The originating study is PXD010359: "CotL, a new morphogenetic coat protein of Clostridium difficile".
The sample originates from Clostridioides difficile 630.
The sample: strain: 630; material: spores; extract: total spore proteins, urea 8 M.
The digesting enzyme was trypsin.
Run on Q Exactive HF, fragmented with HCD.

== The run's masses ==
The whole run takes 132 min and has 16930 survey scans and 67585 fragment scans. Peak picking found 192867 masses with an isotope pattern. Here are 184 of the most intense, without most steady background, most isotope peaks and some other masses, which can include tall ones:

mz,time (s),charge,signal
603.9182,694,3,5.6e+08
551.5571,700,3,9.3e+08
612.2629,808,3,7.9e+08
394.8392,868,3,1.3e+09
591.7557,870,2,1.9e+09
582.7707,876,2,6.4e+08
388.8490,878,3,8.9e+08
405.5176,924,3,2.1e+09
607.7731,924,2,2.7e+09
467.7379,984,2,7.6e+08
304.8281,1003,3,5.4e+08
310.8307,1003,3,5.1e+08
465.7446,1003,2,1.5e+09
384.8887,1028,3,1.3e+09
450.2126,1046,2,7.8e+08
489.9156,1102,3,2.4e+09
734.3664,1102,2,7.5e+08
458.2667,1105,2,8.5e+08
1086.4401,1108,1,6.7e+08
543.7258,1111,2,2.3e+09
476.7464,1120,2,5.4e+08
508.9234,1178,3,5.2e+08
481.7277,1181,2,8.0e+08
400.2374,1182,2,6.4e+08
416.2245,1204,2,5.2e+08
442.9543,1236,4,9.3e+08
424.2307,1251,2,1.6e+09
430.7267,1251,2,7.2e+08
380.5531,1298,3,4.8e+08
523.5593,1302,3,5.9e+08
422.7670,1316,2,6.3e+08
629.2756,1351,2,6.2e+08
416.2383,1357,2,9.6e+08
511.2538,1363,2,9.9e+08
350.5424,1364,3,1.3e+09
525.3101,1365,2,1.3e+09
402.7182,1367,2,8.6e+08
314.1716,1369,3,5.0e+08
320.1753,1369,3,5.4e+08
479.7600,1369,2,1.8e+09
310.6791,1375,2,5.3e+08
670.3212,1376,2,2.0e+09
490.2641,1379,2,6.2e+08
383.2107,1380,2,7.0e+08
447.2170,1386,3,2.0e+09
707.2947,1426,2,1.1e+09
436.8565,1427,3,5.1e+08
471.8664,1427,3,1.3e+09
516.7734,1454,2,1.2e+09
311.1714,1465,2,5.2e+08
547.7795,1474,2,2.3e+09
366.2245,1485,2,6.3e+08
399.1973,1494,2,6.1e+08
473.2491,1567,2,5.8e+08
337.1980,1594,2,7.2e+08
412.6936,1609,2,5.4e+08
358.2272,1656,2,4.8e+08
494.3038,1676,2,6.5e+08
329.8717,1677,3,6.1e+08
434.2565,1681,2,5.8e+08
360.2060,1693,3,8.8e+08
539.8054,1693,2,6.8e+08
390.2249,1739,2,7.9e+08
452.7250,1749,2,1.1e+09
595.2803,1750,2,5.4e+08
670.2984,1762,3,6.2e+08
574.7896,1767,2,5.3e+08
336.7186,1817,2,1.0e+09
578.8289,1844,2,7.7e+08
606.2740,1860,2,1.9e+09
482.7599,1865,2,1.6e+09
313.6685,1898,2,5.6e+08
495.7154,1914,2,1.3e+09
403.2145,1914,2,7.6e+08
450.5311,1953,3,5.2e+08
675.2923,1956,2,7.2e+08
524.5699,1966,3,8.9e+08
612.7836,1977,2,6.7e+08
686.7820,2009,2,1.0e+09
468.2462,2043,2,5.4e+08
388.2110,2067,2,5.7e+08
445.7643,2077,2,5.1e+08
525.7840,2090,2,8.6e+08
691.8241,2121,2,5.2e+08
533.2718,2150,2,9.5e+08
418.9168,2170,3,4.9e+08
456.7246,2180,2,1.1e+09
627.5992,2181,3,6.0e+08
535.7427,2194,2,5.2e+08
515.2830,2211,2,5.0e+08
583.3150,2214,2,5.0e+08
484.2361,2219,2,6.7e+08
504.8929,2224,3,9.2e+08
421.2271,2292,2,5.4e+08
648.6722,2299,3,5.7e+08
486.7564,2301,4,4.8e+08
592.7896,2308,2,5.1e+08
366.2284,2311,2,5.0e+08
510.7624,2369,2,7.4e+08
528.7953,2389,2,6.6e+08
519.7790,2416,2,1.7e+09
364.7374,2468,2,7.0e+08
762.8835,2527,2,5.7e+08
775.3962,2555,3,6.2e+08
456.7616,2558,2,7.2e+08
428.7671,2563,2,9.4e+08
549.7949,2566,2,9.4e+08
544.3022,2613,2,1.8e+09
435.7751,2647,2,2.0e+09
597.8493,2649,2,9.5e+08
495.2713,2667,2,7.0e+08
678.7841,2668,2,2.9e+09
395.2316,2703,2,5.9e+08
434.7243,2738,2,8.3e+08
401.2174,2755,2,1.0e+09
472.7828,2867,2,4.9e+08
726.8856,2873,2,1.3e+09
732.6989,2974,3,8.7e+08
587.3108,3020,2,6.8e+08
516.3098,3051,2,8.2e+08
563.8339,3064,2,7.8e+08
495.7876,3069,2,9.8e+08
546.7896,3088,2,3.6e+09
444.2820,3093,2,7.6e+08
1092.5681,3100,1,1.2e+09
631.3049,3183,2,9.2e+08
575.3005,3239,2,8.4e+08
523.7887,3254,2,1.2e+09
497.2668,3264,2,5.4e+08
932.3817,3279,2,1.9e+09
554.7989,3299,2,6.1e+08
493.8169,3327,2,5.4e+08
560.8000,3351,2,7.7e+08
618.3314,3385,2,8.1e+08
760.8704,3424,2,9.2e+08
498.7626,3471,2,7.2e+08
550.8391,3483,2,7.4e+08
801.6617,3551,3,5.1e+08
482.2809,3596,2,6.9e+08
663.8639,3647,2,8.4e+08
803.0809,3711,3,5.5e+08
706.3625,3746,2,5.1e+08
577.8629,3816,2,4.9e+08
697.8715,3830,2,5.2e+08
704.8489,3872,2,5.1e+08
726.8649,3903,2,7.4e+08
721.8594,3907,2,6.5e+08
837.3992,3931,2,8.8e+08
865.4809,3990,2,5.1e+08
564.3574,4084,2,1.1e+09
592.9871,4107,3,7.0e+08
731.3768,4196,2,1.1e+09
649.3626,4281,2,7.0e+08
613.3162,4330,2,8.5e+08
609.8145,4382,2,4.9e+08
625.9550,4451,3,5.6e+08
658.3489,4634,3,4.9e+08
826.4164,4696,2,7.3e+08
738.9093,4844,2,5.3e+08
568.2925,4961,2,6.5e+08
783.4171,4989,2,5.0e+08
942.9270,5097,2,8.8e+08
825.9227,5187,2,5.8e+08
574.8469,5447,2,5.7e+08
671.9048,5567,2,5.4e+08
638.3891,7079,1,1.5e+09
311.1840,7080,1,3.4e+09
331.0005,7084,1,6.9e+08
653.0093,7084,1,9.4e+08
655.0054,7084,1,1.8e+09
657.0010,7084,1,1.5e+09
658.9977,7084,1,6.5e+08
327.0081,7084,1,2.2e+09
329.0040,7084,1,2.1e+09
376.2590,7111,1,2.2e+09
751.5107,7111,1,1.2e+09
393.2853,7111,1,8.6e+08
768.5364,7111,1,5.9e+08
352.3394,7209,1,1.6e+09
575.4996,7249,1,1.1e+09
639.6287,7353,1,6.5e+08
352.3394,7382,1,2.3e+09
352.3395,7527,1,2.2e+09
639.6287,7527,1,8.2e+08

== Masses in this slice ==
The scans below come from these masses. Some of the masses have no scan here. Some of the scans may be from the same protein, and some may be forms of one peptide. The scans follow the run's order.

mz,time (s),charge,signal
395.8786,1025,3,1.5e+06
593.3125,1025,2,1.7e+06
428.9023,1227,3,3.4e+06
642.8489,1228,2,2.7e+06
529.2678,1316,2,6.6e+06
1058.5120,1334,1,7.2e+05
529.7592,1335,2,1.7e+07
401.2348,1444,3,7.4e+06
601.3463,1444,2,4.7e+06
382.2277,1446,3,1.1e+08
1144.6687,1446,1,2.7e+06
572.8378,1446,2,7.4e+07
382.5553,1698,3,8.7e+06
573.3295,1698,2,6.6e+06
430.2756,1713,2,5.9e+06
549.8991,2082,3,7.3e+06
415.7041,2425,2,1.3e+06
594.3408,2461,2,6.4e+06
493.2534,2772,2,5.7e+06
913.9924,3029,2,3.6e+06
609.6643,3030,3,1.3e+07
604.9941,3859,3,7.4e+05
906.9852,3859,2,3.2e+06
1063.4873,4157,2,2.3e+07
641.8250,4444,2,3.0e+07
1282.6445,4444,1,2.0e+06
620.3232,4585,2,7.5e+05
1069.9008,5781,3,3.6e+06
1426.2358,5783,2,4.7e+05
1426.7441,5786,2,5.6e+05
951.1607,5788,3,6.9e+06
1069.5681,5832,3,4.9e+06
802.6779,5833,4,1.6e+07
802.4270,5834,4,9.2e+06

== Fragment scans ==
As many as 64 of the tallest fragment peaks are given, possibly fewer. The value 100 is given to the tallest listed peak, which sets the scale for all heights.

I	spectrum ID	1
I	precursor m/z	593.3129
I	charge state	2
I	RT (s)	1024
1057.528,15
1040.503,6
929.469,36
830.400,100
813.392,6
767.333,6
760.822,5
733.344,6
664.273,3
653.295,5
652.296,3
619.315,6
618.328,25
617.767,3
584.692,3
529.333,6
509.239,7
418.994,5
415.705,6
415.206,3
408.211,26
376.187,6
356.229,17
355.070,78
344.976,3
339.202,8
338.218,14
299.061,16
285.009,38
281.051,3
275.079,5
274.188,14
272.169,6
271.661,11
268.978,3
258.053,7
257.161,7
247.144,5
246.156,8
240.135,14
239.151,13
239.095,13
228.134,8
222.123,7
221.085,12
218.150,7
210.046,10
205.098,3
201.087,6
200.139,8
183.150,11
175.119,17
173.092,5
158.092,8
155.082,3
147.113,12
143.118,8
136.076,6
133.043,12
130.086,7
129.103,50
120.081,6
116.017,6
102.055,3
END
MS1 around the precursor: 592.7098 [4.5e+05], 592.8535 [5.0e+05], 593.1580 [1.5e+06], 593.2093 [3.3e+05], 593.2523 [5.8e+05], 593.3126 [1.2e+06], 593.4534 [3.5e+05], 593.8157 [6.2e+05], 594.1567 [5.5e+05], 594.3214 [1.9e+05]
Peak annotations: 175.119 (y1 +R) | 274.188 (y2 +V) | 733.344 (y6) | 830.400 (y7 +P) | 415.705 (y7++) | 929.469 (y8 +V) | 1057.528 (y9 +Q) | 257.161 (b2 +KQ) | 356.229 (b3 +V) | 158.092 (y1-NH3) | 1040.503 (y9-NH3) | 239.151 (b2-H2O) | 240.135 (b2-NH3) | 338.218 (b3-H2O) | 339.202 (b3-NH3) | 102.055 (immonium E)
First choice: KQVPDTNEVR, probability 99%
From: Electron transfer flavoprotein small subunit (etfB1, Q188I4)

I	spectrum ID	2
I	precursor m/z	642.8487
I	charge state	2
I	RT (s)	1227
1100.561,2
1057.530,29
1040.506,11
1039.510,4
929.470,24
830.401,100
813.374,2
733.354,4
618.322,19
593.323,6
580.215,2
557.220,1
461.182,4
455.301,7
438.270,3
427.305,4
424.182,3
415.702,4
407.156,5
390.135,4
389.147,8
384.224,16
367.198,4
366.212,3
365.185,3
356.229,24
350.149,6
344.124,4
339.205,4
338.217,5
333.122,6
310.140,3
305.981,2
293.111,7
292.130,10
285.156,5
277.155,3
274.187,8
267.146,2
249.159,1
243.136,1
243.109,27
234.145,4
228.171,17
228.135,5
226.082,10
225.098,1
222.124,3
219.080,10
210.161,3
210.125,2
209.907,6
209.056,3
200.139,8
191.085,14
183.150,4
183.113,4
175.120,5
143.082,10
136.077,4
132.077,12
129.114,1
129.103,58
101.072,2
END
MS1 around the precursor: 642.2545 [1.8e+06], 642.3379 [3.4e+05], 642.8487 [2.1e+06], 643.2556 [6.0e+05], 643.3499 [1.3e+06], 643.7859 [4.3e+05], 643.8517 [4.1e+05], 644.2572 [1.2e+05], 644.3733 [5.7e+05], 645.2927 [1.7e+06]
Relative to scan 1, this peptide measures about 99.07 Da heavier. Recurring here: scan 1's y1, y2, y6, y7, y7++, y8 and y9. Shifted by that mass: scan 1's b2 to 356.229 (b3 here), b3 to 455.301 (b4 here).
Peak annotations: 175.120 (y1 +R) | 274.187 (y2 +V) | 618.322 (y5 +TNE) | 733.354 (y6 +D) | 830.401 (y7 +P) | 415.702 (y7++) | 929.470 (y8 +V) | 1057.530 (y9 +Q) | 228.171 (b2 +VK) | 356.229 (b3 +Q) | 455.301 (b4 +V) | 813.374 (y7-NH3) | 1039.510 (y9-H2O) | 1040.506 (y9-NH3) | 210.161 (b2-H2O) | 338.217 (b3-H2O) | 339.205 (b3-NH3) | 438.270 (b4-NH3) | 427.305 (a4) | 200.139 (internal QV-CO) | 228.135 (internal QV) | 557.220 (internal PDTNE) | 101.072 (immonium Q) | 129.114 (immonium R)
First choice: VKQVPDTNEVR, probability 99%
From: Electron transfer flavoprotein small subunit (etfB1, Q188I4)

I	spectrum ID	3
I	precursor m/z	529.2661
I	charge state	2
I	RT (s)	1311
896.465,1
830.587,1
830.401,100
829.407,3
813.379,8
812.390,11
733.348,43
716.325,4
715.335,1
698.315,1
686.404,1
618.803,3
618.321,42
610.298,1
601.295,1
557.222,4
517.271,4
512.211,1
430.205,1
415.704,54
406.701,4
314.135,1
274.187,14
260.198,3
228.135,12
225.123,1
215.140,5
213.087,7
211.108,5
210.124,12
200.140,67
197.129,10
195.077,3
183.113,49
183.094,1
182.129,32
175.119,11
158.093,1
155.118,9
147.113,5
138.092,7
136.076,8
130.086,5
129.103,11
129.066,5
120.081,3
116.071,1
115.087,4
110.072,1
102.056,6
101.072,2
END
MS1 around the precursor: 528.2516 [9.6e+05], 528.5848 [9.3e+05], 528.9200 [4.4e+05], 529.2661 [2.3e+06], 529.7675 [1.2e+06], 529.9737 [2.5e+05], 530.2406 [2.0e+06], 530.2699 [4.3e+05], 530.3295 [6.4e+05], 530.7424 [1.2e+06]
Compared with scan 1, this peptide measures about 128.09 Da lighter. The peaks in common include that scan's y1, y2, y6, y7 and y7++. Shifted by that mass: that scan's b3 to 228.135 (b2 here).
Peak annotations: 175.119 (y1 +R) | 274.187 (y2 +V) | 517.271 (y4 +NE) | 618.321 (y5 +T) | 733.348 (y6 +D) | 830.401 (y7 +P) | 415.704 (y7++) | 228.135 (b2 +QV) | 158.093 (y1-NH3) | 601.295 (y5-NH3) | 715.335 (y6-H2O) | 716.325 (y6-NH3) | 812.390 (y7-H2O) | 813.379 (y7-NH3) | 406.701 (y7-H2O++) | 210.124 (b2-H2O) | 211.108 (b2-NH3) | 101.072 (a1) | 200.140 (a2) | 197.129 (internal VP) | 213.087 (internal PD) | 314.135 (internal PDT) | 557.222 (internal PDTNE) | 102.056 (immonium E)
First choice: QVPDTNEVR, probability 99%
From: Electron transfer flavoprotein small subunit (etfB1, Q188I4)

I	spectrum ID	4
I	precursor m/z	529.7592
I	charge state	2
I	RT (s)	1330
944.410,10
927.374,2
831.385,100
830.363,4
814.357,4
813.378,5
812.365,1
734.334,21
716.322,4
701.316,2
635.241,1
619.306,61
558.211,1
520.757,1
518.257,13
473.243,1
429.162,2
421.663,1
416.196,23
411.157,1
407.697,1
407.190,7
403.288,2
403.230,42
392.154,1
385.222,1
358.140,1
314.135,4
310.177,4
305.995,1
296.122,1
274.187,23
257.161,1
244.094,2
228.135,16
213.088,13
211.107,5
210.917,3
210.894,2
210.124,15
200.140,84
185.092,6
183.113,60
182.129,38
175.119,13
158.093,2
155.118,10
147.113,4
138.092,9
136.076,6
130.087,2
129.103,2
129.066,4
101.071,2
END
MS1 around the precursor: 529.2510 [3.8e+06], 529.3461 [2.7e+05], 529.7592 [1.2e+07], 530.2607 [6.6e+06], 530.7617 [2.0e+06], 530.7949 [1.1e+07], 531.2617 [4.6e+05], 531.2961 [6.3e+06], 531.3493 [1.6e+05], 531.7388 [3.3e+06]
Compared with scan 3, the neutral mass is about 0.99 Da heavier. Shared peaks include that scan's b2, y1 and y2. Moved by the same mass, divided by the ion's charge: scan 3's y4 to 518.257, y5 to 619.306, y6 to 734.334, y7 to 831.385, y7++ to 416.196.
Peak annotations: 175.119 (y1 +R) | 274.187 (y2 +V) | 403.230 (y3 +E) | 518.257 (y4 +N[Deamidated]) | 619.306 (y5 +T) | 734.334 (y6 +D) | 831.385 (y7 +P) | 416.196 (y7++) | 228.135 (b2 +QV) | 158.093 (y1-NH3) | 257.161 (y2-NH3) | 385.222 (y3-H2O) | 716.322 (y6-H2O) | 813.378 (y7-H2O) | 814.357 (y7-NH3) | 407.190 (y7-H2O++) | 210.124 (b2-H2O) | 211.107 (b2-NH3) | 101.071 (a1) | 200.140 (a2) | 520.757 (prec-H2O++) | 185.092 (internal PD-CO) | 213.088 (internal PD) | 296.122 (internal PDT-H2O) | 314.135 (internal PDT) | 429.162 (internal PDTN[Deamidated])
First choice: QVPDTN[Deamidated]EVR, probability 99%
From: Electron transfer flavoprotein small subunit (etfB1, Q188I4)

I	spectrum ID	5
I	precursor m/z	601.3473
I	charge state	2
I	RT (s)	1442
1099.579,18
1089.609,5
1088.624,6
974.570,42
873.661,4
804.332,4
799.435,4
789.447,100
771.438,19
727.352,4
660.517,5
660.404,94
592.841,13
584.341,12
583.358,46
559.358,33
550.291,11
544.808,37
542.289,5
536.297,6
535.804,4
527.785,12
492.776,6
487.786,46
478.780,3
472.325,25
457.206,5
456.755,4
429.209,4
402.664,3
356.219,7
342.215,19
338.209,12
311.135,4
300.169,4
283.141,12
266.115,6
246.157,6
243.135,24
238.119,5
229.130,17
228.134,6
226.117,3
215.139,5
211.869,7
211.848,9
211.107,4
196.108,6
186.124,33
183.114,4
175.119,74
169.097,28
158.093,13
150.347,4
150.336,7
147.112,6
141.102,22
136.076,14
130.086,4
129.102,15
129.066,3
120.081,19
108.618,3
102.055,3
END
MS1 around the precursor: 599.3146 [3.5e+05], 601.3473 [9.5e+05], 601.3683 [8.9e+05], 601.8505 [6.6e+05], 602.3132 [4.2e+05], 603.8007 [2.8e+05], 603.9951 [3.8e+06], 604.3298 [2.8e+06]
Peak annotations: 175.119 (y1 +R) | 559.358 (y5) | 660.404 (y6 +T) | 789.447 (y7 +E) | 974.570 (y8 +K[Carbamidomethyl]) | 487.786 (y8++) | 544.808 (y9++ +N) | 228.134 (b2 +IN) | 542.289 (b4 +K[Carbamidomethyl]E) | 158.093 (y1-NH3) | 771.438 (y7-H2O) | 478.780 (y8-H2O++) | 535.804 (y9-H2O++) | 536.297 (y9-NH3++) | 211.107 (b2-NH3) | 592.841 (prec-NH3++) | 215.139 (internal TL) | 300.169 (internal NK[Carbamidomethyl]) | 429.209 (internal NK[Carbamidomethyl]E) | 102.055 (immonium E)
First choice: INK[Carbamidomethyl]ETGTLIR, probability 75%; alternatively another sequence or form, probability 25%
From: Electron transfer flavoprotein small subunit (etfB1, Q188I4), if the peptide is right

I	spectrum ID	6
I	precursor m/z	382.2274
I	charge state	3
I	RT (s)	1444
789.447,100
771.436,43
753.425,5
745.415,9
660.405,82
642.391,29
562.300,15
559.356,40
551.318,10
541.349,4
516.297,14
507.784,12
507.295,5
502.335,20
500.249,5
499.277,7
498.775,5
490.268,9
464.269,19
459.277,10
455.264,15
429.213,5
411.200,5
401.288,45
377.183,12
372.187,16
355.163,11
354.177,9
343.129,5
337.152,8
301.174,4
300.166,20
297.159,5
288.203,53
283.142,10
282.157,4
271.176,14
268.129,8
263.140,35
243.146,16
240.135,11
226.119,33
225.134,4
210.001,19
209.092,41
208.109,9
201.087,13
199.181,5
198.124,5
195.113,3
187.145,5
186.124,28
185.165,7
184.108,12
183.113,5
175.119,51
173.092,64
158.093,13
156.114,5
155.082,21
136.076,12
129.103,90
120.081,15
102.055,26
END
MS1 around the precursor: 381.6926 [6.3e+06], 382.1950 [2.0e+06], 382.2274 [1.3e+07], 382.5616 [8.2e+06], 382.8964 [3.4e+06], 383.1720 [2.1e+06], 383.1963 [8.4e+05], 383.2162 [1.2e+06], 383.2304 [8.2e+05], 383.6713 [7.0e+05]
Peak annotations: 175.119 (y1 +R) | 288.203 (y2 +I) | 401.288 (y3 +L) | 502.335 (y4 +T) | 559.356 (y5 +G) | 660.405 (y6 +T) | 789.447 (y7 +E) | 459.277 (y8++ +K) | 516.297 (y9++ +N) | 158.093 (y1-NH3) | 271.176 (y2-NH3) | 541.349 (y5-H2O) | 642.391 (y6-H2O) | 771.436 (y7-H2O) | 507.295 (y9-H2O++) | 507.784 (y9-NH3++) | 243.146 (internal NK) | 354.177 (internal NKE-H2O) | 372.187 (internal NKE) | 102.055 (immonium E)
First choice: INKETGTLIR, probability 99%
From: Electron transfer flavoprotein small subunit (etfB1, Q188I4)

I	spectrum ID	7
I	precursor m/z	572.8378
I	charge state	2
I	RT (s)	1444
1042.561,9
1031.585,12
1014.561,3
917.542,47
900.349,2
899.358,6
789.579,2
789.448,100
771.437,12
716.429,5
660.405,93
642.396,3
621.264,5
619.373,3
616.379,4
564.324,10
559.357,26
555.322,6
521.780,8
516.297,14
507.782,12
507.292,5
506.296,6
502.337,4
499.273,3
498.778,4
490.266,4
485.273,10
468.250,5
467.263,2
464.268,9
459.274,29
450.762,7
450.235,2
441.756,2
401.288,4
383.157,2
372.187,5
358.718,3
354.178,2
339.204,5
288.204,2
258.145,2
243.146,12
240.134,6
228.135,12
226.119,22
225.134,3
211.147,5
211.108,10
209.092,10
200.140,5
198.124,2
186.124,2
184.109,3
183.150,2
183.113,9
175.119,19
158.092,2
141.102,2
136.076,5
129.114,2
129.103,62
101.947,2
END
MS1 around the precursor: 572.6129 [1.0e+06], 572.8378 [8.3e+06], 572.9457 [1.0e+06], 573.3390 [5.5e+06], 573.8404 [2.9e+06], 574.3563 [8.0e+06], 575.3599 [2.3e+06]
Same neutral mass as scan 6, at another charge and at about the same time. The peaks in common include scan 6's y2, y3, y4, y5, y6, y7, y8++ and y9++.
Peak annotations: 175.119 (y1 +R) | 288.204 (y2 +I) | 401.288 (y3 +L) | 502.337 (y4 +T) | 559.357 (y5 +G) | 660.405 (y6 +T) | 789.448 (y7 +E) | 917.542 (y8 +K) | 459.274 (y8++) | 1031.585 (y9 +N) | 516.297 (y9++) | 228.135 (b2 +IN) | 485.273 (b4 +KE) | 158.092 (y1-NH3) | 642.396 (y6-H2O) | 771.437 (y7-H2O) | 450.762 (y8-NH3++) | 1014.561 (y9-NH3) | 507.292 (y9-H2O++) | 507.782 (y9-NH3++) | 211.108 (b2-NH3) | 339.204 (b3-NH3) | 467.263 (b4-H2O) | 468.250 (b4-NH3) | 200.140 (a2) | 564.324 (prec-NH3++) | 240.134 (internal KE-H2O) | 243.146 (internal NK) | 258.145 (internal KE) | 354.178 (internal NKE-H2O) | 372.187 (internal NKE) | 129.114 (immonium R)
First choice: INKETGTLIR, probability 99%
From: Electron transfer flavoprotein small subunit (etfB1, Q188I4)

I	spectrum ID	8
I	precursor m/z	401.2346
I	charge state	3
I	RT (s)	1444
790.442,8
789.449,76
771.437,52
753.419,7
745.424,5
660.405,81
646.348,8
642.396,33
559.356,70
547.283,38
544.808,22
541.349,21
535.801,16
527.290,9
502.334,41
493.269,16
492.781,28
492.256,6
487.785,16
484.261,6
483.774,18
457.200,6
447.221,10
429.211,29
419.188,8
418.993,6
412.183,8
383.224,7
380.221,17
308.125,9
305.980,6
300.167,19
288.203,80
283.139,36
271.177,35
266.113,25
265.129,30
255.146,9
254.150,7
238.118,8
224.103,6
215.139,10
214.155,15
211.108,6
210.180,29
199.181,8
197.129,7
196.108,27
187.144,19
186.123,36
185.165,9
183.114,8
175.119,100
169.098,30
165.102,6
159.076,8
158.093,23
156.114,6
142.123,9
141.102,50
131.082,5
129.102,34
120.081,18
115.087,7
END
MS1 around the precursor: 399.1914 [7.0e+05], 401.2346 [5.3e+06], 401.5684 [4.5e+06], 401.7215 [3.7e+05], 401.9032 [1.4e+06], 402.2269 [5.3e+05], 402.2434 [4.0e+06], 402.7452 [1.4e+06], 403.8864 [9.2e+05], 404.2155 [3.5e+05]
Compared with scan 7, this peptide measures about 57.02 Da heavier. Recurring here: scan 7's y1, y2, y4, y5, y6 and y7. Shifted by that mass, divided by the ion's charge: scan 7's y8++ to 487.785, y9++ to 544.808.
Peak annotations: 175.119 (y1 +R) | 288.203 (y2 +I) | 502.334 (y4 +TL) | 559.356 (y5 +G) | 660.405 (y6 +T) | 789.449 (y7 +E) | 487.785 (y8++ +K[Carbamidomethyl]) | 544.808 (y9++ +N) | 158.093 (y1-NH3) | 271.177 (y2-NH3) | 541.349 (y5-H2O) | 642.396 (y6-H2O) | 771.437 (y7-H2O) | 535.801 (y9-H2O++) | 211.108 (b2-NH3) | 131.082 (internal TG-CO) | 159.076 (internal TG) | 187.144 (internal TL-CO) | 197.129 (internal TL-H2O) | 215.139 (internal TL) | 300.167 (internal NK[Carbamidomethyl]) | 429.211 (internal NK[Carbamidomethyl]E)
First choice: INK[Carbamidomethyl]ETGTLIR, probability 75%; alternatively another sequence or form, probability 25%
From: Electron transfer flavoprotein small subunit (etfB1, Q188I4), if the peptide is right

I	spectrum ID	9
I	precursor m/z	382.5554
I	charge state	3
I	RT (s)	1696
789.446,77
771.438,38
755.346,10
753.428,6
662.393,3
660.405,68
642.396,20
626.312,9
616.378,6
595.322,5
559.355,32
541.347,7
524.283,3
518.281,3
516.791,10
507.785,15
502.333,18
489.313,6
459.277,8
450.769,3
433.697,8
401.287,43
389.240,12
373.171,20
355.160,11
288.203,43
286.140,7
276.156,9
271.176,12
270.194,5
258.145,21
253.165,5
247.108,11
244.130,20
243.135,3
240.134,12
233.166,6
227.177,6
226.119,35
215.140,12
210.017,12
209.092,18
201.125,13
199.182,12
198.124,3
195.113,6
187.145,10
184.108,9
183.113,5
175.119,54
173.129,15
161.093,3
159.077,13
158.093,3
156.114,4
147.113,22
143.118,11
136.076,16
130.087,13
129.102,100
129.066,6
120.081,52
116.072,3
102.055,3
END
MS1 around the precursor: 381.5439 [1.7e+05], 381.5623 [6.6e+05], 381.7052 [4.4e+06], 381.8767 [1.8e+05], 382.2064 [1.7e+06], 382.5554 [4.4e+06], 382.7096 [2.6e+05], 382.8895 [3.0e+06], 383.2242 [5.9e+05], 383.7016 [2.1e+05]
Against scan 7, the neutral mass is about 0.98 Da heavier. Recurring here: scan 7's y1, y2, y3, y4, y5, y6, y7 and y8++. Shifted by that mass, divided by the ion's charge: that scan's y9++ to 516.791.
Peak annotations: 175.119 (y1 +R) | 288.203 (y2 +I) | 401.287 (y3 +L) | 502.333 (y4 +T) | 559.355 (y5 +G) | 660.405 (y6 +T) | 789.446 (y7 +E) | 459.277 (y8++ +K) | 516.791 (y9++ +N[Deamidated]) | 158.093 (y1-NH3) | 270.194 (y2-H2O) | 271.176 (y2-NH3) | 541.347 (y5-H2O) | 642.396 (y6-H2O) | 771.438 (y7-H2O) | 507.785 (y9-H2O++) | 626.312 (b6-H2O) | 201.125 (a2) | 159.077 (internal TG) | 187.145 (internal TL-CO) | 199.182 (internal LI-CO) | 215.140 (internal TL) | 227.177 (internal LI) | 240.134 (internal KE-H2O) | 244.130 (internal N[Deamidated]K) | 258.145 (internal KE) | 355.160 (internal N[Deamidated]KE-H2O) | 373.171 (internal N[Deamidated]KE) | 102.055 (immonium E)
First choice: IN[Deamidated]KETGTLIR, probability 98%
From: Electron transfer flavoprotein small subunit (etfB1, Q188I4)

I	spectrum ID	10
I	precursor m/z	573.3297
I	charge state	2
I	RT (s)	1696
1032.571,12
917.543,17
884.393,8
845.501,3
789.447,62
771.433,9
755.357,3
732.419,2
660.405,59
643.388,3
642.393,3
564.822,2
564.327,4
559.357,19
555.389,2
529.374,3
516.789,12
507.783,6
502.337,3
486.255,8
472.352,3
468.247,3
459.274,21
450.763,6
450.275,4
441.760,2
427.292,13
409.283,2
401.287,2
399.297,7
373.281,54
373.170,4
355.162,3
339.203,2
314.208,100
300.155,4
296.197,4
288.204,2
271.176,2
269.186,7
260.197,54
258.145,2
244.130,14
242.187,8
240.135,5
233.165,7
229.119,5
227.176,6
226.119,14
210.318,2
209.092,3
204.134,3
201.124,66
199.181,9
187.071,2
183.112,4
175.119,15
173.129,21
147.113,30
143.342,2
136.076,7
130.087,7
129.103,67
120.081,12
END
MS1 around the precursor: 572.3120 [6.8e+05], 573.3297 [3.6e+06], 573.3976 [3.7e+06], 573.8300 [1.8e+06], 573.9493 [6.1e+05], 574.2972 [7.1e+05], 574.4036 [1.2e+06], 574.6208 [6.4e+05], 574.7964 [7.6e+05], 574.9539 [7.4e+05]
Same neutral mass as scan 9, at another charge and at about the same time. Shared peaks include that scan's y2, y3, y4, y5, y6, y7, y8++ and y9++.
Peak annotations: 175.119 (y1 +R) | 288.204 (y2 +I) | 401.287 (y3 +L) | 502.337 (y4 +T) | 559.357 (y5 +G) | 660.405 (y6 +T) | 789.447 (y7 +E) | 917.543 (y8 +K) | 459.274 (y8++) | 1032.571 (y9 +N[Deamidated]) | 516.789 (y9++) | 229.119 (b2 +IN[Deamidated]) | 486.255 (b4 +KE) | 271.176 (y2-NH3) | 642.393 (y6-H2O) | 771.433 (y7-H2O) | 450.275 (y8-H2O++) | 450.763 (y8-NH3++) | 507.783 (y9-H2O++) | 339.203 (b3-H2O) | 468.247 (b4-H2O) | 201.124 (a2) | 564.327 (prec-H2O++) | 564.822 (prec-NH3++) | 199.181 (internal LI-CO) | 227.176 (internal LI) | 240.135 (internal KE-H2O) | 244.130 (internal N[Deamidated]K) | 258.145 (internal KE) | 355.162 (internal N[Deamidated]KE-H2O) | 373.170 (internal N[Deamidated]KE)
First choice: IN[Deamidated]KETGTLIR, probability 99%
From: Electron transfer flavoprotein small subunit (etfB1, Q188I4)

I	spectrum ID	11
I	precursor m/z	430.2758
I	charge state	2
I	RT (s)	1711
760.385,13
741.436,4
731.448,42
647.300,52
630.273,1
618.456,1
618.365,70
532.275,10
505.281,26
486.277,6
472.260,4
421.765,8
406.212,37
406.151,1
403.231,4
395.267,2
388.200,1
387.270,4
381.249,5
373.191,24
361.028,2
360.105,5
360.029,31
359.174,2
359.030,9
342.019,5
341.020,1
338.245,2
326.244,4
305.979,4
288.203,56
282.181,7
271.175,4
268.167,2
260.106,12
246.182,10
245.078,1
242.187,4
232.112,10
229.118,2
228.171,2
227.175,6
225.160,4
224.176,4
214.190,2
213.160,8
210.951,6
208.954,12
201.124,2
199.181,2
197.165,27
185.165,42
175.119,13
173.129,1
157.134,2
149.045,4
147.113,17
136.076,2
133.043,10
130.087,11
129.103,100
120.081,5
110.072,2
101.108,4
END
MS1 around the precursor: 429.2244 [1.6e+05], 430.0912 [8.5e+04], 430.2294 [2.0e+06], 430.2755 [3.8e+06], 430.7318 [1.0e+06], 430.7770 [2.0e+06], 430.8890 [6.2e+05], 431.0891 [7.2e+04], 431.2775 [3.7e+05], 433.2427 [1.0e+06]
Peak annotations: 147.113 (y1 +K) | 246.182 (y2 +V) | 406.212 (y3 +C[Carbamidomethyl]) | 505.281 (y4 +V) | 618.365 (y5 +L) | 731.448 (y6 +I) | 242.187 (b2 +KI) | 129.103 (y1-H2O) | 130.087 (y1-NH3) | 228.171 (y2-H2O) | 388.200 (y3-H2O) | 224.176 (b2-H2O) | 225.160 (b2-NH3) | 338.245 (b3-NH3) | 101.108 (a1) | 214.190 (a2) | 421.765 (prec-NH3++) | 326.244 (internal ILV) | 359.174 (internal VC[Carbamidomethyl]V) | 373.191 (internal LVC[Carbamidomethyl]) | 472.260 (internal LVC[Carbamidomethyl]V) | 486.277 (internal ILVC[Carbamidomethyl]) | 133.043 (immonium C(cam))
First choice: KILVC[Carbamidomethyl]VK, probability 99%
From: Electron transfer flavoprotein small subunit (etfB1, Q188I4)

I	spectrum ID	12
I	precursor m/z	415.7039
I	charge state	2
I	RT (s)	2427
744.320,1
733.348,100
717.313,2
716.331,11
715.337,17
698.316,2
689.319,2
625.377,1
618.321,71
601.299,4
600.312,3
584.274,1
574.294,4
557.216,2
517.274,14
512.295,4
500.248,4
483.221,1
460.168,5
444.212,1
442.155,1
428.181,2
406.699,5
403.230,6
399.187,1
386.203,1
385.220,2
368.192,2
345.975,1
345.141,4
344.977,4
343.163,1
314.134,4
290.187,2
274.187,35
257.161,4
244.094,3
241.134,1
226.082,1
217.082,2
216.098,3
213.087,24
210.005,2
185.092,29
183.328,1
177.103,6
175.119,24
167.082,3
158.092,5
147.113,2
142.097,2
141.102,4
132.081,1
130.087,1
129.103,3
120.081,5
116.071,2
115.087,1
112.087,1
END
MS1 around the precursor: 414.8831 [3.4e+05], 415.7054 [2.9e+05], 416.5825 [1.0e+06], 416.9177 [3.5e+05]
Compared with scan 3, this peptide measures about 227.12 Da lighter. Shared peaks include that scan's y1, y2, y4, y5 and y6.
Peak annotations: 175.119 (y1 +R) | 274.187 (y2 +V) | 403.230 (y3 +E) | 517.274 (y4 +N) | 618.321 (y5 +T) | 733.348 (y6 +D) | 213.087 (b2 +PD) | 314.134 (b3 +T) | 428.181 (b4 +N) | 557.216 (b5 +E) | 158.092 (y1-NH3) | 257.161 (y2-NH3) | 385.220 (y3-H2O) | 386.203 (y3-NH3) | 500.248 (y4-NH3) | 600.312 (y5-H2O) | 601.299 (y5-NH3) | 715.337 (y6-H2O) | 185.092 (a2) | 406.699 (prec-H2O++) | 216.098 (internal TN) | 217.082 (internal DT) | 226.082 (internal NE-H2O) | 244.094 (internal NE) | 343.163 (internal NEV) | 345.141 (internal TNE) | 444.212 (internal TNEV) | 460.168 (internal DTNE) | 112.087 (immonium R-NH3)
First choice: PDTNEVR, probability 99%
From: Electron transfer flavoprotein small subunit (etfB1, Q188I4)

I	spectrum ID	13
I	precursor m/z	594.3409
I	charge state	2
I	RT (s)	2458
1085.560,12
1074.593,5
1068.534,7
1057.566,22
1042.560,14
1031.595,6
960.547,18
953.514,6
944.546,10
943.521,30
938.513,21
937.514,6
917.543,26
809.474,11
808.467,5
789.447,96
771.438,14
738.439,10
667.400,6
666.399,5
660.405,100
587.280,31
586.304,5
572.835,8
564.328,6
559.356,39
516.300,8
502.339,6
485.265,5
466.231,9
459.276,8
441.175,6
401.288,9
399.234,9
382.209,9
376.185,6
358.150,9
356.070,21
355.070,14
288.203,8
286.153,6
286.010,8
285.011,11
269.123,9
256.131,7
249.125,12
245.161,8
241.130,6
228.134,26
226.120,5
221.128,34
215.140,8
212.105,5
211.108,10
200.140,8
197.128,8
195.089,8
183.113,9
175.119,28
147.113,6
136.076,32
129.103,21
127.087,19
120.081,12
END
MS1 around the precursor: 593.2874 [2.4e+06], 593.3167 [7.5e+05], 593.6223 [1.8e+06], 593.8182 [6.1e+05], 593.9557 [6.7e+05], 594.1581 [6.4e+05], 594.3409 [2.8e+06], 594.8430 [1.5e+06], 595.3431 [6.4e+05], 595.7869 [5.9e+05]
Relative to scan 7, this peptide measures about 43.01 Da heavier. Shared peaks include scan 7's b2, y1, y2, y3, y4, y5, y6 and y7. Shifted by that mass: that scan's y8 to 960.547, y9 to 1074.593.
Peak annotations: 175.119 (y1 +R) | 288.203 (y2 +I) | 401.288 (y3 +L) | 502.339 (y4 +T) | 559.356 (y5 +G) | 660.405 (y6 +T) | 789.447 (y7 +E) | 960.547 (y8 +K[Carbamyl]) | 1074.593 (y9 +N) | 228.134 (b2 +IN) | 399.234 (b3 +K[Carbamyl]) | 771.438 (y7-H2O) | 943.521 (y8-NH3) | 1057.566 (y9-NH3) | 211.108 (b2-NH3) | 382.209 (b3-NH3) | 200.140 (a2) | 197.128 (internal TL-H2O) | 215.140 (internal TL) | 286.153 (internal NK[Carbamyl])
First choice: INK[Carbamyl]ETGTLIR, probability 80%; alternatively [Carbamyl]-INKETGTLIR, probability 10%
The fragments leave the site open.
From: Electron transfer flavoprotein small subunit (etfB1, Q188I4)

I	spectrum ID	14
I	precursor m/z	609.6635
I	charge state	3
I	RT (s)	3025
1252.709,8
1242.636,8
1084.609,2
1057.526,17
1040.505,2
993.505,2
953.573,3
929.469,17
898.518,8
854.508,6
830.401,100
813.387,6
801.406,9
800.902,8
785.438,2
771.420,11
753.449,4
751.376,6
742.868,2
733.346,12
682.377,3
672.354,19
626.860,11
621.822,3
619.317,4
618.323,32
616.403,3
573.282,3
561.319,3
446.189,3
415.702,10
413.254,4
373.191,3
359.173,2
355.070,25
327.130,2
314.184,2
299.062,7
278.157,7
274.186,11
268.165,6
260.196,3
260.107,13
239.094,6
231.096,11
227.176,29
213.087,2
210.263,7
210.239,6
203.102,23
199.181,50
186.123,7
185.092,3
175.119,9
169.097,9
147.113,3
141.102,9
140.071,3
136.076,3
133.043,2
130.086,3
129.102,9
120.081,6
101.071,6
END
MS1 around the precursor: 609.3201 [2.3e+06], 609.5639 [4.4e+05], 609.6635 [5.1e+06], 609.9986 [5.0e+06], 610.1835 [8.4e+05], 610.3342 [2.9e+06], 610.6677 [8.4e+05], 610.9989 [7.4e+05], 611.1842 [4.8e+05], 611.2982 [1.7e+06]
Against scan 2, this peptide measures about 542.29 Da heavier. The peaks in common include that scan's y1, y2, y5, y6, y7, y7++, y8 and y9. Shifted by that mass: scan 2's b3 to 898.518 (b7 here).
Peak annotations: 175.119 (y1 +R) | 274.186 (y2 +V) | 618.323 (y5 +TNE) | 733.346 (y6 +D) | 830.401 (y7 +P) | 415.702 (y7++) | 929.469 (y8 +V) | 1057.526 (y9 +Q) | 1242.636 (y10 +K[Carbamidomethyl]) | 621.822 (y10++) | 751.376 (y12++ +C[Carbamidomethyl]V) | 800.902 (y13++ +V) | 227.176 (b2 +IL) | 898.518 (b7) | 1040.505 (y9-NH3) | 742.868 (y12-NH3++) | 199.181 (a2) | 185.092 (internal PD-CO) | 213.087 (internal PD) | 260.107 (internal VC[Carbamidomethyl]) | 314.184 (internal K[Carbamidomethyl]Q) | 359.173 (internal VC[Carbamidomethyl]V) | 373.191 (internal LVC[Carbamidomethyl]) | 413.254 (internal VK[Carbamidomethyl]Q) | 573.282 (internal C[Carbamidomethyl]VK[Carbamidomethyl]Q) | 101.071 (immonium Q) | 133.043 (immonium C(cam)) | 801.406 (y13++ isotope)
First choice: ILVC[Carbamidomethyl]VK[Carbamidomethyl]QVPDTNEVR, probability 90%
From: Electron transfer flavoprotein small subunit (etfB1, Q188I4)

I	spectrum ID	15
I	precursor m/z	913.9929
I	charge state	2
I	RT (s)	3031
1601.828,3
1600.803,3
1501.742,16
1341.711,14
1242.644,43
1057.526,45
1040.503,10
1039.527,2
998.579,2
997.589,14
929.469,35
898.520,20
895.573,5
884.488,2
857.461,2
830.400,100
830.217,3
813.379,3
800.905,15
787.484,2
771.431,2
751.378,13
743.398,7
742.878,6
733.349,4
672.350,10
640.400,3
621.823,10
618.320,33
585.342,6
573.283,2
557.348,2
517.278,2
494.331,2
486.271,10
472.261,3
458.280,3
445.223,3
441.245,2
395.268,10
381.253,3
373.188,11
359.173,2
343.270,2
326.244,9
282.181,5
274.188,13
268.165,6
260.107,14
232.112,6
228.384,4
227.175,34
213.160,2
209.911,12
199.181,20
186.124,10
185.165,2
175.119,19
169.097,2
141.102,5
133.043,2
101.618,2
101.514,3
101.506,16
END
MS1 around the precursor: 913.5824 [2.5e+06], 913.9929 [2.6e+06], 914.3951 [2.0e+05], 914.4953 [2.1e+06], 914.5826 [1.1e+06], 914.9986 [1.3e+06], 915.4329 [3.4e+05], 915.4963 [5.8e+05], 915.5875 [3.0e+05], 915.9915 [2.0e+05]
Same neutral mass as scan 14, at another charge and at about the same time. Shared peaks include scan 14's y6, y7, y8, y9, y10, y10++, y12++ and y13++.
Peak annotations: 175.119 (y1 +R) | 274.188 (y2 +V) | 517.278 (y4 +NE) | 618.320 (y5 +T) | 733.349 (y6 +D) | 830.400 (y7 +P) | 929.469 (y8 +V) | 1057.526 (y9 +Q) | 1242.644 (y10 +K[Carbamidomethyl]) | 621.823 (y10++) | 1341.711 (y11 +V) | 1501.742 (y12 +C[Carbamidomethyl]) | 751.378 (y12++) | 1600.803 (y13 +V) | 800.905 (y13++) | 857.461 (y14++ +L) | 227.175 (b2 +IL) | 326.244 (b3 +V) | 486.271 (b4 +C[Carbamidomethyl]) | 585.342 (b5 +V) | 898.520 (b7 +K[Carbamidomethyl]Q) | 997.589 (b8 +V) | 813.379 (y7-NH3) | 1039.527 (y9-H2O) | 1040.503 (y9-NH3) | 441.245 (b7-NH3++) | 199.181 (a2) | 458.280 (a4) | 557.348 (a5) | 185.165 (internal LV-CO) | 213.160 (internal LV) | 232.112 (internal VC[Carbamidomethyl]-CO) | 260.107 (internal VC[Carbamidomethyl]) | 359.173 (internal VC[Carbamidomethyl]V) | 373.188 (internal LVC[Carbamidomethyl]) | 445.223 (internal C[Carbamidomethyl]VK[Carbamidomethyl]) | 472.261 (internal LVC[Carbamidomethyl]V) | 573.283 (internal C[Carbamidomethyl]VK[Carbamidomethyl]Q) | 133.043 (immonium C(cam))
First choice: ILVC[Carbamidomethyl]VK[Carbamidomethyl]QVPDTNEVR, probability 90%
From: Electron transfer flavoprotein small subunit (etfB1, Q188I4)

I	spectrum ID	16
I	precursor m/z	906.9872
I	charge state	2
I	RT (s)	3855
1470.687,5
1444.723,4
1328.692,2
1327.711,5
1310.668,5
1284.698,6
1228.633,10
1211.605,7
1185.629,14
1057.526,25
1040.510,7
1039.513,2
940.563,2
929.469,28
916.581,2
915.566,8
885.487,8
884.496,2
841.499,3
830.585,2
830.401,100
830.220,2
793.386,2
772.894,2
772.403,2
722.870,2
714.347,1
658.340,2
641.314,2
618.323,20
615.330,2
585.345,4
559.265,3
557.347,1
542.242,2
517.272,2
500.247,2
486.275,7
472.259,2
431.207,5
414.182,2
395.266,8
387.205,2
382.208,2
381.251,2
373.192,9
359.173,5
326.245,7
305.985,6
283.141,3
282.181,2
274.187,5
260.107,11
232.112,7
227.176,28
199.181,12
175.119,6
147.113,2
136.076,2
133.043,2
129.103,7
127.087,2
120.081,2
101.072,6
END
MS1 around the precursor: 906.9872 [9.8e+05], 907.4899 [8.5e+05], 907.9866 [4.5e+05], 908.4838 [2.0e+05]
Against scan 14, this peptide measures about 14.01 Da lighter. Recurring here: that scan's b2, y1, y2, y5, y7, y8 and y9. Shifted by that mass: that scan's b7 to 884.496, y10 to 1228.633.
Peak annotations: 175.119 (y1 +R) | 274.187 (y2 +V) | 517.272 (y4 +NE) | 618.323 (y5 +T) | 830.401 (y7 +PD) | 929.469 (y8 +V) | 1057.526 (y9 +Q) | 1228.633 (y10 +K[Carbamyl]) | 1327.711 (y11 +V) | 227.176 (b2 +IL) | 326.245 (b3 +V) | 486.275 (b4 +C[Carbamidomethyl]) | 585.345 (b5 +V) | 884.496 (b7 +K[Carbamyl]Q) | 500.247 (y4-NH3) | 1039.513 (y9-H2O) | 1040.510 (y9-NH3) | 1211.605 (y10-NH3) | 1310.668 (y11-NH3) | 1470.687 (y12-NH3) | 199.181 (a2) | 557.347 (a5) | 232.112 (internal VC[Carbamidomethyl]-CO) | 260.107 (internal VC[Carbamidomethyl]) | 359.173 (internal VC[Carbamidomethyl]V) | 373.192 (internal LVC[Carbamidomethyl]) | 431.207 (internal C[Carbamidomethyl]VK[Carbamyl]) | 472.259 (internal LVC[Carbamidomethyl]V) | 559.265 (internal C[Carbamidomethyl]VK[Carbamyl]Q) | 101.072 (immonium Q) | 133.043 (immonium C(cam))
First choice: ILVC[Carbamidomethyl]VK[Carbamyl]QVPDTNEVR, probability 90%
From: Electron transfer flavoprotein small subunit (etfB1, Q188I4)

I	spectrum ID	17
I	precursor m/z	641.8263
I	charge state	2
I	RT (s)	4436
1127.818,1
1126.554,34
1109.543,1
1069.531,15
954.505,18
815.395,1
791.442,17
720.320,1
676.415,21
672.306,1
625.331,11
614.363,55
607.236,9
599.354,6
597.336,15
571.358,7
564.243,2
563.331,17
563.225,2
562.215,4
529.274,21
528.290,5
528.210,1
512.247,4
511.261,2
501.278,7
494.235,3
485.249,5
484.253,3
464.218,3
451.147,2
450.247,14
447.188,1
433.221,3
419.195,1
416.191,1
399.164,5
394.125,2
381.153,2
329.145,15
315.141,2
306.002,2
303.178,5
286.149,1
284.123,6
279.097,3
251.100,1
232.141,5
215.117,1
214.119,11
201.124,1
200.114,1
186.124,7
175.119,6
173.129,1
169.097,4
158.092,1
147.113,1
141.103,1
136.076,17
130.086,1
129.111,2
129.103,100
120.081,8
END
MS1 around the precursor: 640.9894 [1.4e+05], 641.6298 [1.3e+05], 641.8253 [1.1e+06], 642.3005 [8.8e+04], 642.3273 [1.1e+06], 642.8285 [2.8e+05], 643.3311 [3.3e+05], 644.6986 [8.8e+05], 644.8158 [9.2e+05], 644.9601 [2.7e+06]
Peak annotations: 175.119 (y1 +R) | 232.141 (y2 +G) | 303.178 (y3 +A) | 450.247 (y4 +F) | 563.331 (y5 +I) | 676.415 (y6 +I) | 791.442 (y7 +D) | 954.505 (y8 +Y) | 1069.531 (y9 +D) | 1126.554 (y10 +G) | 214.119 (b2 +[Carbamyl]-IG) | 329.145 (b3 +D) | 607.236 (b5 +YD) | 720.320 (b6 +I) | 158.092 (y1-NH3) | 215.117 (y2-NH3) | 286.149 (y3-NH3) | 433.221 (y4-NH3) | 815.395 (b7-H2O) | 129.103 (a1) | 186.124 (a2) | 279.097 (internal DY) | 394.125 (internal DYD) | 451.147 (internal GDYD) | 120.081 (immonium F) | 136.076 (immonium Y)
First choice: [Carbamyl]-IGDYDIIFAGR, probability 90%
From: a variant or close relative of Electron transfer flavoprotein small subunit (etfB1, Q188I4)

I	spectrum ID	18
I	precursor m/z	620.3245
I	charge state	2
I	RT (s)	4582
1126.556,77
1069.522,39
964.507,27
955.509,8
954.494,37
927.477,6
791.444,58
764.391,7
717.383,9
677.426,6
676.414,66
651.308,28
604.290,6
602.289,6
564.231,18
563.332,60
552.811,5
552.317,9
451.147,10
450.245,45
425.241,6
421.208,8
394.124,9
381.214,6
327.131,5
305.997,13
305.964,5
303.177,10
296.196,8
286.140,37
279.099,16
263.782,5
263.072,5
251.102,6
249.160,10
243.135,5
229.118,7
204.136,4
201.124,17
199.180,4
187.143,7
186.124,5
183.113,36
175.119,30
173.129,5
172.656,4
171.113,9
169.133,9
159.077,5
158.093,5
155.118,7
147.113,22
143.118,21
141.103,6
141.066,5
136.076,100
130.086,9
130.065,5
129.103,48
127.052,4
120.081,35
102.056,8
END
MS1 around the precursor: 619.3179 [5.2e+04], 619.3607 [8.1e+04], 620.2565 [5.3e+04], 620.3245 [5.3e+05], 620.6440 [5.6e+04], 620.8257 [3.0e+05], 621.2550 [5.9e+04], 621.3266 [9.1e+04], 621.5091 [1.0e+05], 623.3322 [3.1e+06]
Against scan 17, the neutral mass is about 43.00 Da lighter. Recurring here: that scan's y3, y4, y5, y6, y7, y8, y9 and y10. Moved by the same mass: that scan's b2 to 171.113, b3 to 286.140, b5 to 564.231.
Peak annotations: 175.119 (y1 +R) | 303.177 (y3 +AG) | 450.245 (y4 +F) | 563.332 (y5 +I) | 676.414 (y6 +I) | 791.444 (y7 +D) | 954.494 (y8 +Y) | 1069.522 (y9 +D) | 1126.556 (y10 +G) | 171.113 (b2 +IG) | 286.140 (b3 +D) | 564.231 (b5 +YD) | 158.093 (y1-NH3) | 143.118 (a2) | 201.124 (internal DI-CO) | 229.118 (internal DI) | 251.102 (internal DY-CO) | 279.099 (internal DY) | 394.124 (internal DYD) | 451.147 (internal GDYD) | 120.081 (immonium F) | 136.076 (immonium Y)
First choice: IGDYDIIFAGR, probability 99%
From: a variant or close relative of Electron transfer flavoprotein small subunit (etfB1, Q188I4)

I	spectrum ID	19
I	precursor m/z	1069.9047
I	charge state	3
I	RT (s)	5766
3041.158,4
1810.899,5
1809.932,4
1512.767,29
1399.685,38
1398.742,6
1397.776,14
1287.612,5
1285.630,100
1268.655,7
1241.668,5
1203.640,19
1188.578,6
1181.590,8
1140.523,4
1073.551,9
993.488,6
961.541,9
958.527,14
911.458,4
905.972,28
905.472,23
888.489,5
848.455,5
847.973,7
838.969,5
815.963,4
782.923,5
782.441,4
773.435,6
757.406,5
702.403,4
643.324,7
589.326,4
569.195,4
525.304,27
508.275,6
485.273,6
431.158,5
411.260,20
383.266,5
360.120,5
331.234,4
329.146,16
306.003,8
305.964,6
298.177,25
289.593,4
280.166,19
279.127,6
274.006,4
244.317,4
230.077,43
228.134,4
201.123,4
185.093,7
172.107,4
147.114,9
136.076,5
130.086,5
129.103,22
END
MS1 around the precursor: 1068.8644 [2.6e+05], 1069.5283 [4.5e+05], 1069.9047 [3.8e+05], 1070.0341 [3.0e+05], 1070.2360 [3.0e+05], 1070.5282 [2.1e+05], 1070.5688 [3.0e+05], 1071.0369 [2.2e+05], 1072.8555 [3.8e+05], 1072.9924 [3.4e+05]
Peak annotations: 147.114 (y1 +K) | 331.234 (y3 +AL) | 589.326 (y5 +EE) | 702.403 (y6 +L) | 773.435 (y7 +A) | 958.527 (y9 +AN) | 1073.551 (y10 +D) | 1188.578 (y11 +D) | 1285.630 (y12 +P) | 643.324 (y12++) | 1399.685 (y13 +N) | 1512.767 (y14 +L) | 1809.932 (y17 +PSI) | 905.472 (y17++) | 228.134 (b2 +IN) | 485.273 (b4 +KE) | 1241.668 (b11) | 1397.776 (b13 +GV) | 847.973 (b16++ +PSI) | 961.541 (b18++ +LN) | 129.103 (y1-H2O) | 130.086 (y1-NH3) | 782.441 (b15-H2O++) | 782.923 (b15-NH3++) | 838.969 (b16-H2O++) | 185.093 (internal PS) | 201.123 (internal SI) | 280.166 (internal PSI-H2O) | 298.177 (internal PSI) | 411.260 (internal PSIL) | 525.304 (internal PSILN) | 905.972 (y17++ isotope)
First choice: INKETGTLIRDGVPSILNPDDANALEEALK with an M+1 precursor, probability 99%
From: Electron transfer flavoprotein small subunit (etfB1, Q188I4)

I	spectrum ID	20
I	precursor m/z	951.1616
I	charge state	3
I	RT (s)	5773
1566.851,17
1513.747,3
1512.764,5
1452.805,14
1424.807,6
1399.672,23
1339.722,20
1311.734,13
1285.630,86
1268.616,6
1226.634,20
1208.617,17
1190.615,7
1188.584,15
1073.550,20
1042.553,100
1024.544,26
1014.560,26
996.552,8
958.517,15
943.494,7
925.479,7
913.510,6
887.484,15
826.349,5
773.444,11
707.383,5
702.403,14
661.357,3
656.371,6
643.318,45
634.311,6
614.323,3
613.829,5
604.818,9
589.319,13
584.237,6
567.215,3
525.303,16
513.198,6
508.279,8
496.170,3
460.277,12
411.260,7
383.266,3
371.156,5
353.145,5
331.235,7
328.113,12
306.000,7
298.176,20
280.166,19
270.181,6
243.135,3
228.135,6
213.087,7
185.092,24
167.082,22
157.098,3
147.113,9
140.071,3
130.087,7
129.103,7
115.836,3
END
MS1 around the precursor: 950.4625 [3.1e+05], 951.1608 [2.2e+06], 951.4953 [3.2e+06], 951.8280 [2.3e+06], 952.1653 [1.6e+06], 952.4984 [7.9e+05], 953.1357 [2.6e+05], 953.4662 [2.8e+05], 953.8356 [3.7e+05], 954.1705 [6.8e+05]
Peak annotations: 147.113 (y1 +K) | 331.235 (y3 +AL) | 460.277 (y4 +E) | 589.319 (y5 +E) | 702.403 (y6 +L) | 773.444 (y7 +A) | 887.484 (y8 +N) | 958.517 (y9 +A) | 1073.550 (y10 +D) | 1188.584 (y11 +D) | 1285.630 (y12 +P) | 643.318 (y12++) | 1399.672 (y13 +N) | 1512.764 (y14 +L) | 943.494 (b9) | 1042.553 (b10 +V) | 1226.634 (b12 +PS) | 613.829 (b12++) | 1339.722 (b13 +I) | 1452.805 (b14 +L) | 1566.851 (b15 +N) | 129.103 (y1-H2O) | 130.087 (y1-NH3) | 634.311 (y12-H2O++) | 213.087 (b2-H2O) | 371.156 (b4-H2O) | 925.479 (b9-H2O) | 1024.544 (b10-H2O) | 1208.617 (b12-H2O) | 604.818 (b12-H2O++) | 661.357 (b13-H2O++) | 1014.560 (a10) | 1311.734 (a13) | 1424.807 (a14) | 157.098 (internal GV) | 167.082 (internal PS-H2O) | 185.092 (internal PS) | 228.135 (internal LN) | 243.135 (internal LE) | 280.166 (internal PSI-H2O) | 298.176 (internal PSI) | 328.113 (internal PDD) | 411.260 (internal PSIL) | 513.198 (internal PDDAN) | 525.303 (internal PSILN)
First choice: ETGTLIRDGVPSILNPDDANALEEALK, probability 99%
From: Electron transfer flavoprotein small subunit (etfB1, Q188I4)

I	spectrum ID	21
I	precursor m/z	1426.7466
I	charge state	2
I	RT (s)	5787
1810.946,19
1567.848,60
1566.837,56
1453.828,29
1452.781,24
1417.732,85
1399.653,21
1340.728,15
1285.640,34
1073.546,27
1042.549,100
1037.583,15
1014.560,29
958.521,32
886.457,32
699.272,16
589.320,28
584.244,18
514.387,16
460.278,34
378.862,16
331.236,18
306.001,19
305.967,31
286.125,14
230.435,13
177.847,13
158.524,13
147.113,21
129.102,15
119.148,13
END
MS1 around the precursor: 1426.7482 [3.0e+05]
Peak annotations: 147.113 (y1 +K) | 331.236 (y3 +AL) | 460.278 (y4 +E) | 589.320 (y5 +E) | 958.521 (y9) | 1073.546 (y10 +D) | 1285.640 (y12 +PD) | 1399.653 (y13 +N) | 886.457 (b8) | 1042.549 (b10 +GV) | 1452.781 (b14) | 1566.837 (b15 +N) | 129.102 (y1-H2O) | 1014.560 (a10) | 1417.732 (prec-NH3++) | 1567.848 (b15 isotope)
First choice: ETGTLIRDGVPSILNPDDANALEEALK with an M+1 precursor, probability 90%
From: Electron transfer flavoprotein small subunit (etfB1, Q188I4)

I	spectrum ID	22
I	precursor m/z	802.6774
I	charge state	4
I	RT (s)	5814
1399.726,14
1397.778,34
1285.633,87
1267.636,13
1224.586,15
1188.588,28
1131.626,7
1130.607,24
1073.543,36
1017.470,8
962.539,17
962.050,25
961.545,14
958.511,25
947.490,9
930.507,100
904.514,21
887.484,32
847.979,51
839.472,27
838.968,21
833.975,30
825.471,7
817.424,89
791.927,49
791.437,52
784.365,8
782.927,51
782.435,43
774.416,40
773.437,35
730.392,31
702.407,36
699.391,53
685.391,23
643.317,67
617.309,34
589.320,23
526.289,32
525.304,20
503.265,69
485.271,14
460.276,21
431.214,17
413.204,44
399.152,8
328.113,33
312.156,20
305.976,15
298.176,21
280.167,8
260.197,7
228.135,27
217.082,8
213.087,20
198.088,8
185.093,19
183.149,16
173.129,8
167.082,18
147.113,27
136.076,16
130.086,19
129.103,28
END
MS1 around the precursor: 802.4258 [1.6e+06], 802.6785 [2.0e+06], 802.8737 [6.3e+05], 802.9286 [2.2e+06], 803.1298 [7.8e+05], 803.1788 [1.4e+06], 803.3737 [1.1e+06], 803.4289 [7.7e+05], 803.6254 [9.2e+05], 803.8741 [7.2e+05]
Peak annotations: 147.113 (y1 +K) | 260.197 (y2 +L) | 460.276 (y4 +EA) | 589.320 (y5 +E) | 702.407 (y6 +L) | 773.437 (y7 +A) | 887.484 (y8 +N) | 958.511 (y9 +A) | 1073.543 (y10 +D) | 1188.588 (y11 +D) | 1285.633 (y12 +P) | 643.317 (y12++) | 228.135 (b2 +IN) | 485.271 (b4 +KE) | 1397.778 (b13) | 699.391 (b13++) | 791.437 (b15++ +PS) | 847.979 (b16++ +I) | 904.514 (b17++ +L) | 961.545 (b18++ +N) | 129.103 (y1-H2O) | 130.086 (y1-NH3) | 1267.636 (y12-H2O) | 839.472 (b8-H2O) | 782.435 (b15-H2O++) | 782.927 (b15-NH3++) | 838.968 (b16-H2O++) | 167.082 (internal PS-H2O) | 185.093 (internal PS) | 213.087 (internal PD) | 280.167 (internal PSI-H2O) | 298.176 (internal PSI) | 328.113 (internal PDD) | 399.152 (internal PDDA) | 525.304 (internal PSILN) | 962.050 (b18++ isotope)
First choice: INKETGTLIRDGVPSILNPDDANALEEALK with an M+1 precursor, probability 98%
From: Electron transfer flavoprotein small subunit (etfB1, Q188I4)

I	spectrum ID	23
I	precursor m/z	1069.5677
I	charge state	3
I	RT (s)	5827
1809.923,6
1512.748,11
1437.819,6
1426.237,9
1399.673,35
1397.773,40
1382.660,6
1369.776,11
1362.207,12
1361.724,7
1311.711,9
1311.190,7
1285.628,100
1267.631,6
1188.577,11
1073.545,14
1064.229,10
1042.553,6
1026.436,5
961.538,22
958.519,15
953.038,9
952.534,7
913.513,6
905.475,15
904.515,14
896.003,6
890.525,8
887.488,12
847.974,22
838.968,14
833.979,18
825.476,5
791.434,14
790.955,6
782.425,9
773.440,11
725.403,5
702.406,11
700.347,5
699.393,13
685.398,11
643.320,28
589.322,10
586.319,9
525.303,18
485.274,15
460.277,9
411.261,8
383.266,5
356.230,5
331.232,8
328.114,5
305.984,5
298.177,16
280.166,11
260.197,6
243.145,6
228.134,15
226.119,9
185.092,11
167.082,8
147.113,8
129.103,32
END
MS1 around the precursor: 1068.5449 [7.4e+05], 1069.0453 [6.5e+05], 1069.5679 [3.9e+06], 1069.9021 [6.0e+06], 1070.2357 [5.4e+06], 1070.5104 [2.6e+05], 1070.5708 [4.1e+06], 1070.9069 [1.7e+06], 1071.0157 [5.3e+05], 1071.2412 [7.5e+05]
Against scan 20, this peptide measures about 355.22 Da heavier. Recurring here: that scan's y8, y9, y10, y11, y12, y12++, y13 and y14. Shifted by that mass, divided by the ion's charge: scan 20's b10 to 1397.773 (b13 here), b12++ to 791.434 (b15++ here).
Peak annotations: 147.113 (y1 +K) | 260.197 (y2 +L) | 331.232 (y3 +A) | 460.277 (y4 +E) | 589.322 (y5 +E) | 702.406 (y6 +L) | 773.440 (y7 +A) | 887.488 (y8 +N) | 958.519 (y9 +A) | 1073.545 (y10 +D) | 1188.577 (y11 +D) | 1285.628 (y12 +P) | 643.320 (y12++) | 1399.673 (y13 +N) | 700.347 (y13++) | 1512.748 (y14 +L) | 1809.923 (y17 +PSI) | 905.475 (y17++) | 1311.190 (y25++) | 1361.724 (y26++ +T) | 1426.237 (y27++ +E) | 228.134 (b2 +IN) | 356.230 (b3 +K) | 485.274 (b4 +E) | 586.319 (b5 +T) | 1397.773 (b13) | 699.393 (b13++) | 791.434 (b15++ +PS) | 847.974 (b16++ +I) | 904.515 (b17++ +L) | 961.538 (b18++ +N) | 129.103 (y1-H2O) | 1267.631 (y12-H2O) | 1382.660 (y13-NH3) | 782.425 (b15-H2O++) | 838.968 (b16-H2O++) | 896.003 (b17-NH3++) | 953.038 (b18-NH3++) | 1369.776 (a13) | 167.082 (internal PS-H2O) | 185.092 (internal PS) | 243.145 (internal NK) | 280.166 (internal PSI-H2O) | 298.177 (internal PSI) | 328.114 (internal PDD) | 411.261 (internal PSIL) | 525.303 (internal PSILN)
First choice: INKETGTLIRDGVPSILNPDDANALEEALK, probability 99%
From: Electron transfer flavoprotein small subunit (etfB1, Q188I4)

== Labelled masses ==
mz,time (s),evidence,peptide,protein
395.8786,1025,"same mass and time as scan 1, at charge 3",KQVPDTNEVR,etfB1
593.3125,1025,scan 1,KQVPDTNEVR,etfB1
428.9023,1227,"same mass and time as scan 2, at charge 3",VKQVPDTNEVR,etfB1
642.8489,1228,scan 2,VKQVPDTNEVR,etfB1
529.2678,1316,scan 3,QVPDTNEVR,etfB1
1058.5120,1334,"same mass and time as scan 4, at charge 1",QVPDTN[Deamidated]EVR,etfB1
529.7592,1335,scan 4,QVPDTN[Deamidated]EVR,etfB1
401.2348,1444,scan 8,INK[Carbamidomethyl]ETGTLIR (uncertain),"etfB1, if the peptide is right"
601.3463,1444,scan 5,INK[Carbamidomethyl]ETGTLIR (uncertain),"etfB1, if the peptide is right"
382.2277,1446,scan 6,INKETGTLIR,etfB1
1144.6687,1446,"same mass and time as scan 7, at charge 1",INKETGTLIR,etfB1
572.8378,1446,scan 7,INKETGTLIR,etfB1
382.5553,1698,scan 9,IN[Deamidated]KETGTLIR,etfB1
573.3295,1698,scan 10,IN[Deamidated]KETGTLIR,etfB1
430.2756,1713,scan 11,KILVC[Carbamidomethyl]VK,etfB1
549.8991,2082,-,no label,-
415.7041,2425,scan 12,PDTNEVR,etfB1
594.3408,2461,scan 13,INK[Carbamyl]ETGTLIR (site uncertain),etfB1
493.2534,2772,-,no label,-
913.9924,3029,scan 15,ILVC[Carbamidomethyl]VK[Carbamidomethyl]QVPDTNEVR,etfB1
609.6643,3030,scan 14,ILVC[Carbamidomethyl]VK[Carbamidomethyl]QVPDTNEVR,etfB1
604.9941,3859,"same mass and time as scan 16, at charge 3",ILVC[Carbamidomethyl]VK[Carbamyl]QVPDTNEVR,etfB1
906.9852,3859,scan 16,ILVC[Carbamidomethyl]VK[Carbamyl]QVPDTNEVR,etfB1
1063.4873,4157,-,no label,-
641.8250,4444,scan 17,[Carbamyl]-IGDYDIIFAGR,a variant or close relative of etfB1
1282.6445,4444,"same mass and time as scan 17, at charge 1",[Carbamyl]-IGDYDIIFAGR,a variant or close relative of etfB1
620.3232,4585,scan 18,IGDYDIIFAGR,a variant or close relative of etfB1
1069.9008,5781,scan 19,INKETGTLIRDGVPSILNPDDANALEEALK with an M+1 precursor,etfB1
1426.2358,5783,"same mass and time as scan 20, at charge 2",ETGTLIRDGVPSILNPDDANALEEALK,etfB1
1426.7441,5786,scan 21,ETGTLIRDGVPSILNPDDANALEEALK with an M+1 precursor,etfB1
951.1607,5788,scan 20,ETGTLIRDGVPSILNPDDANALEEALK,etfB1
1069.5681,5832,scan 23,INKETGTLIRDGVPSILNPDDANALEEALK,etfB1
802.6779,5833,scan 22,INKETGTLIRDGVPSILNPDDANALEEALK with an M+1 precursor,etfB1
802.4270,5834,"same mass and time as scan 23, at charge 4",INKETGTLIRDGVPSILNPDDANALEEALK,etfB1

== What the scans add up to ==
- Scans 1, 2, 3, 4, 6, 7, 9, 10, 11, 12, 13, 14, 15, 16, 17, 18, 19, 20, 21, 22 and 23: 10 peptides of Electron transfer flavoprotein small subunit (etfB1, Q188I4) or of its close relatives. Scans 5 and 8 may belong here too.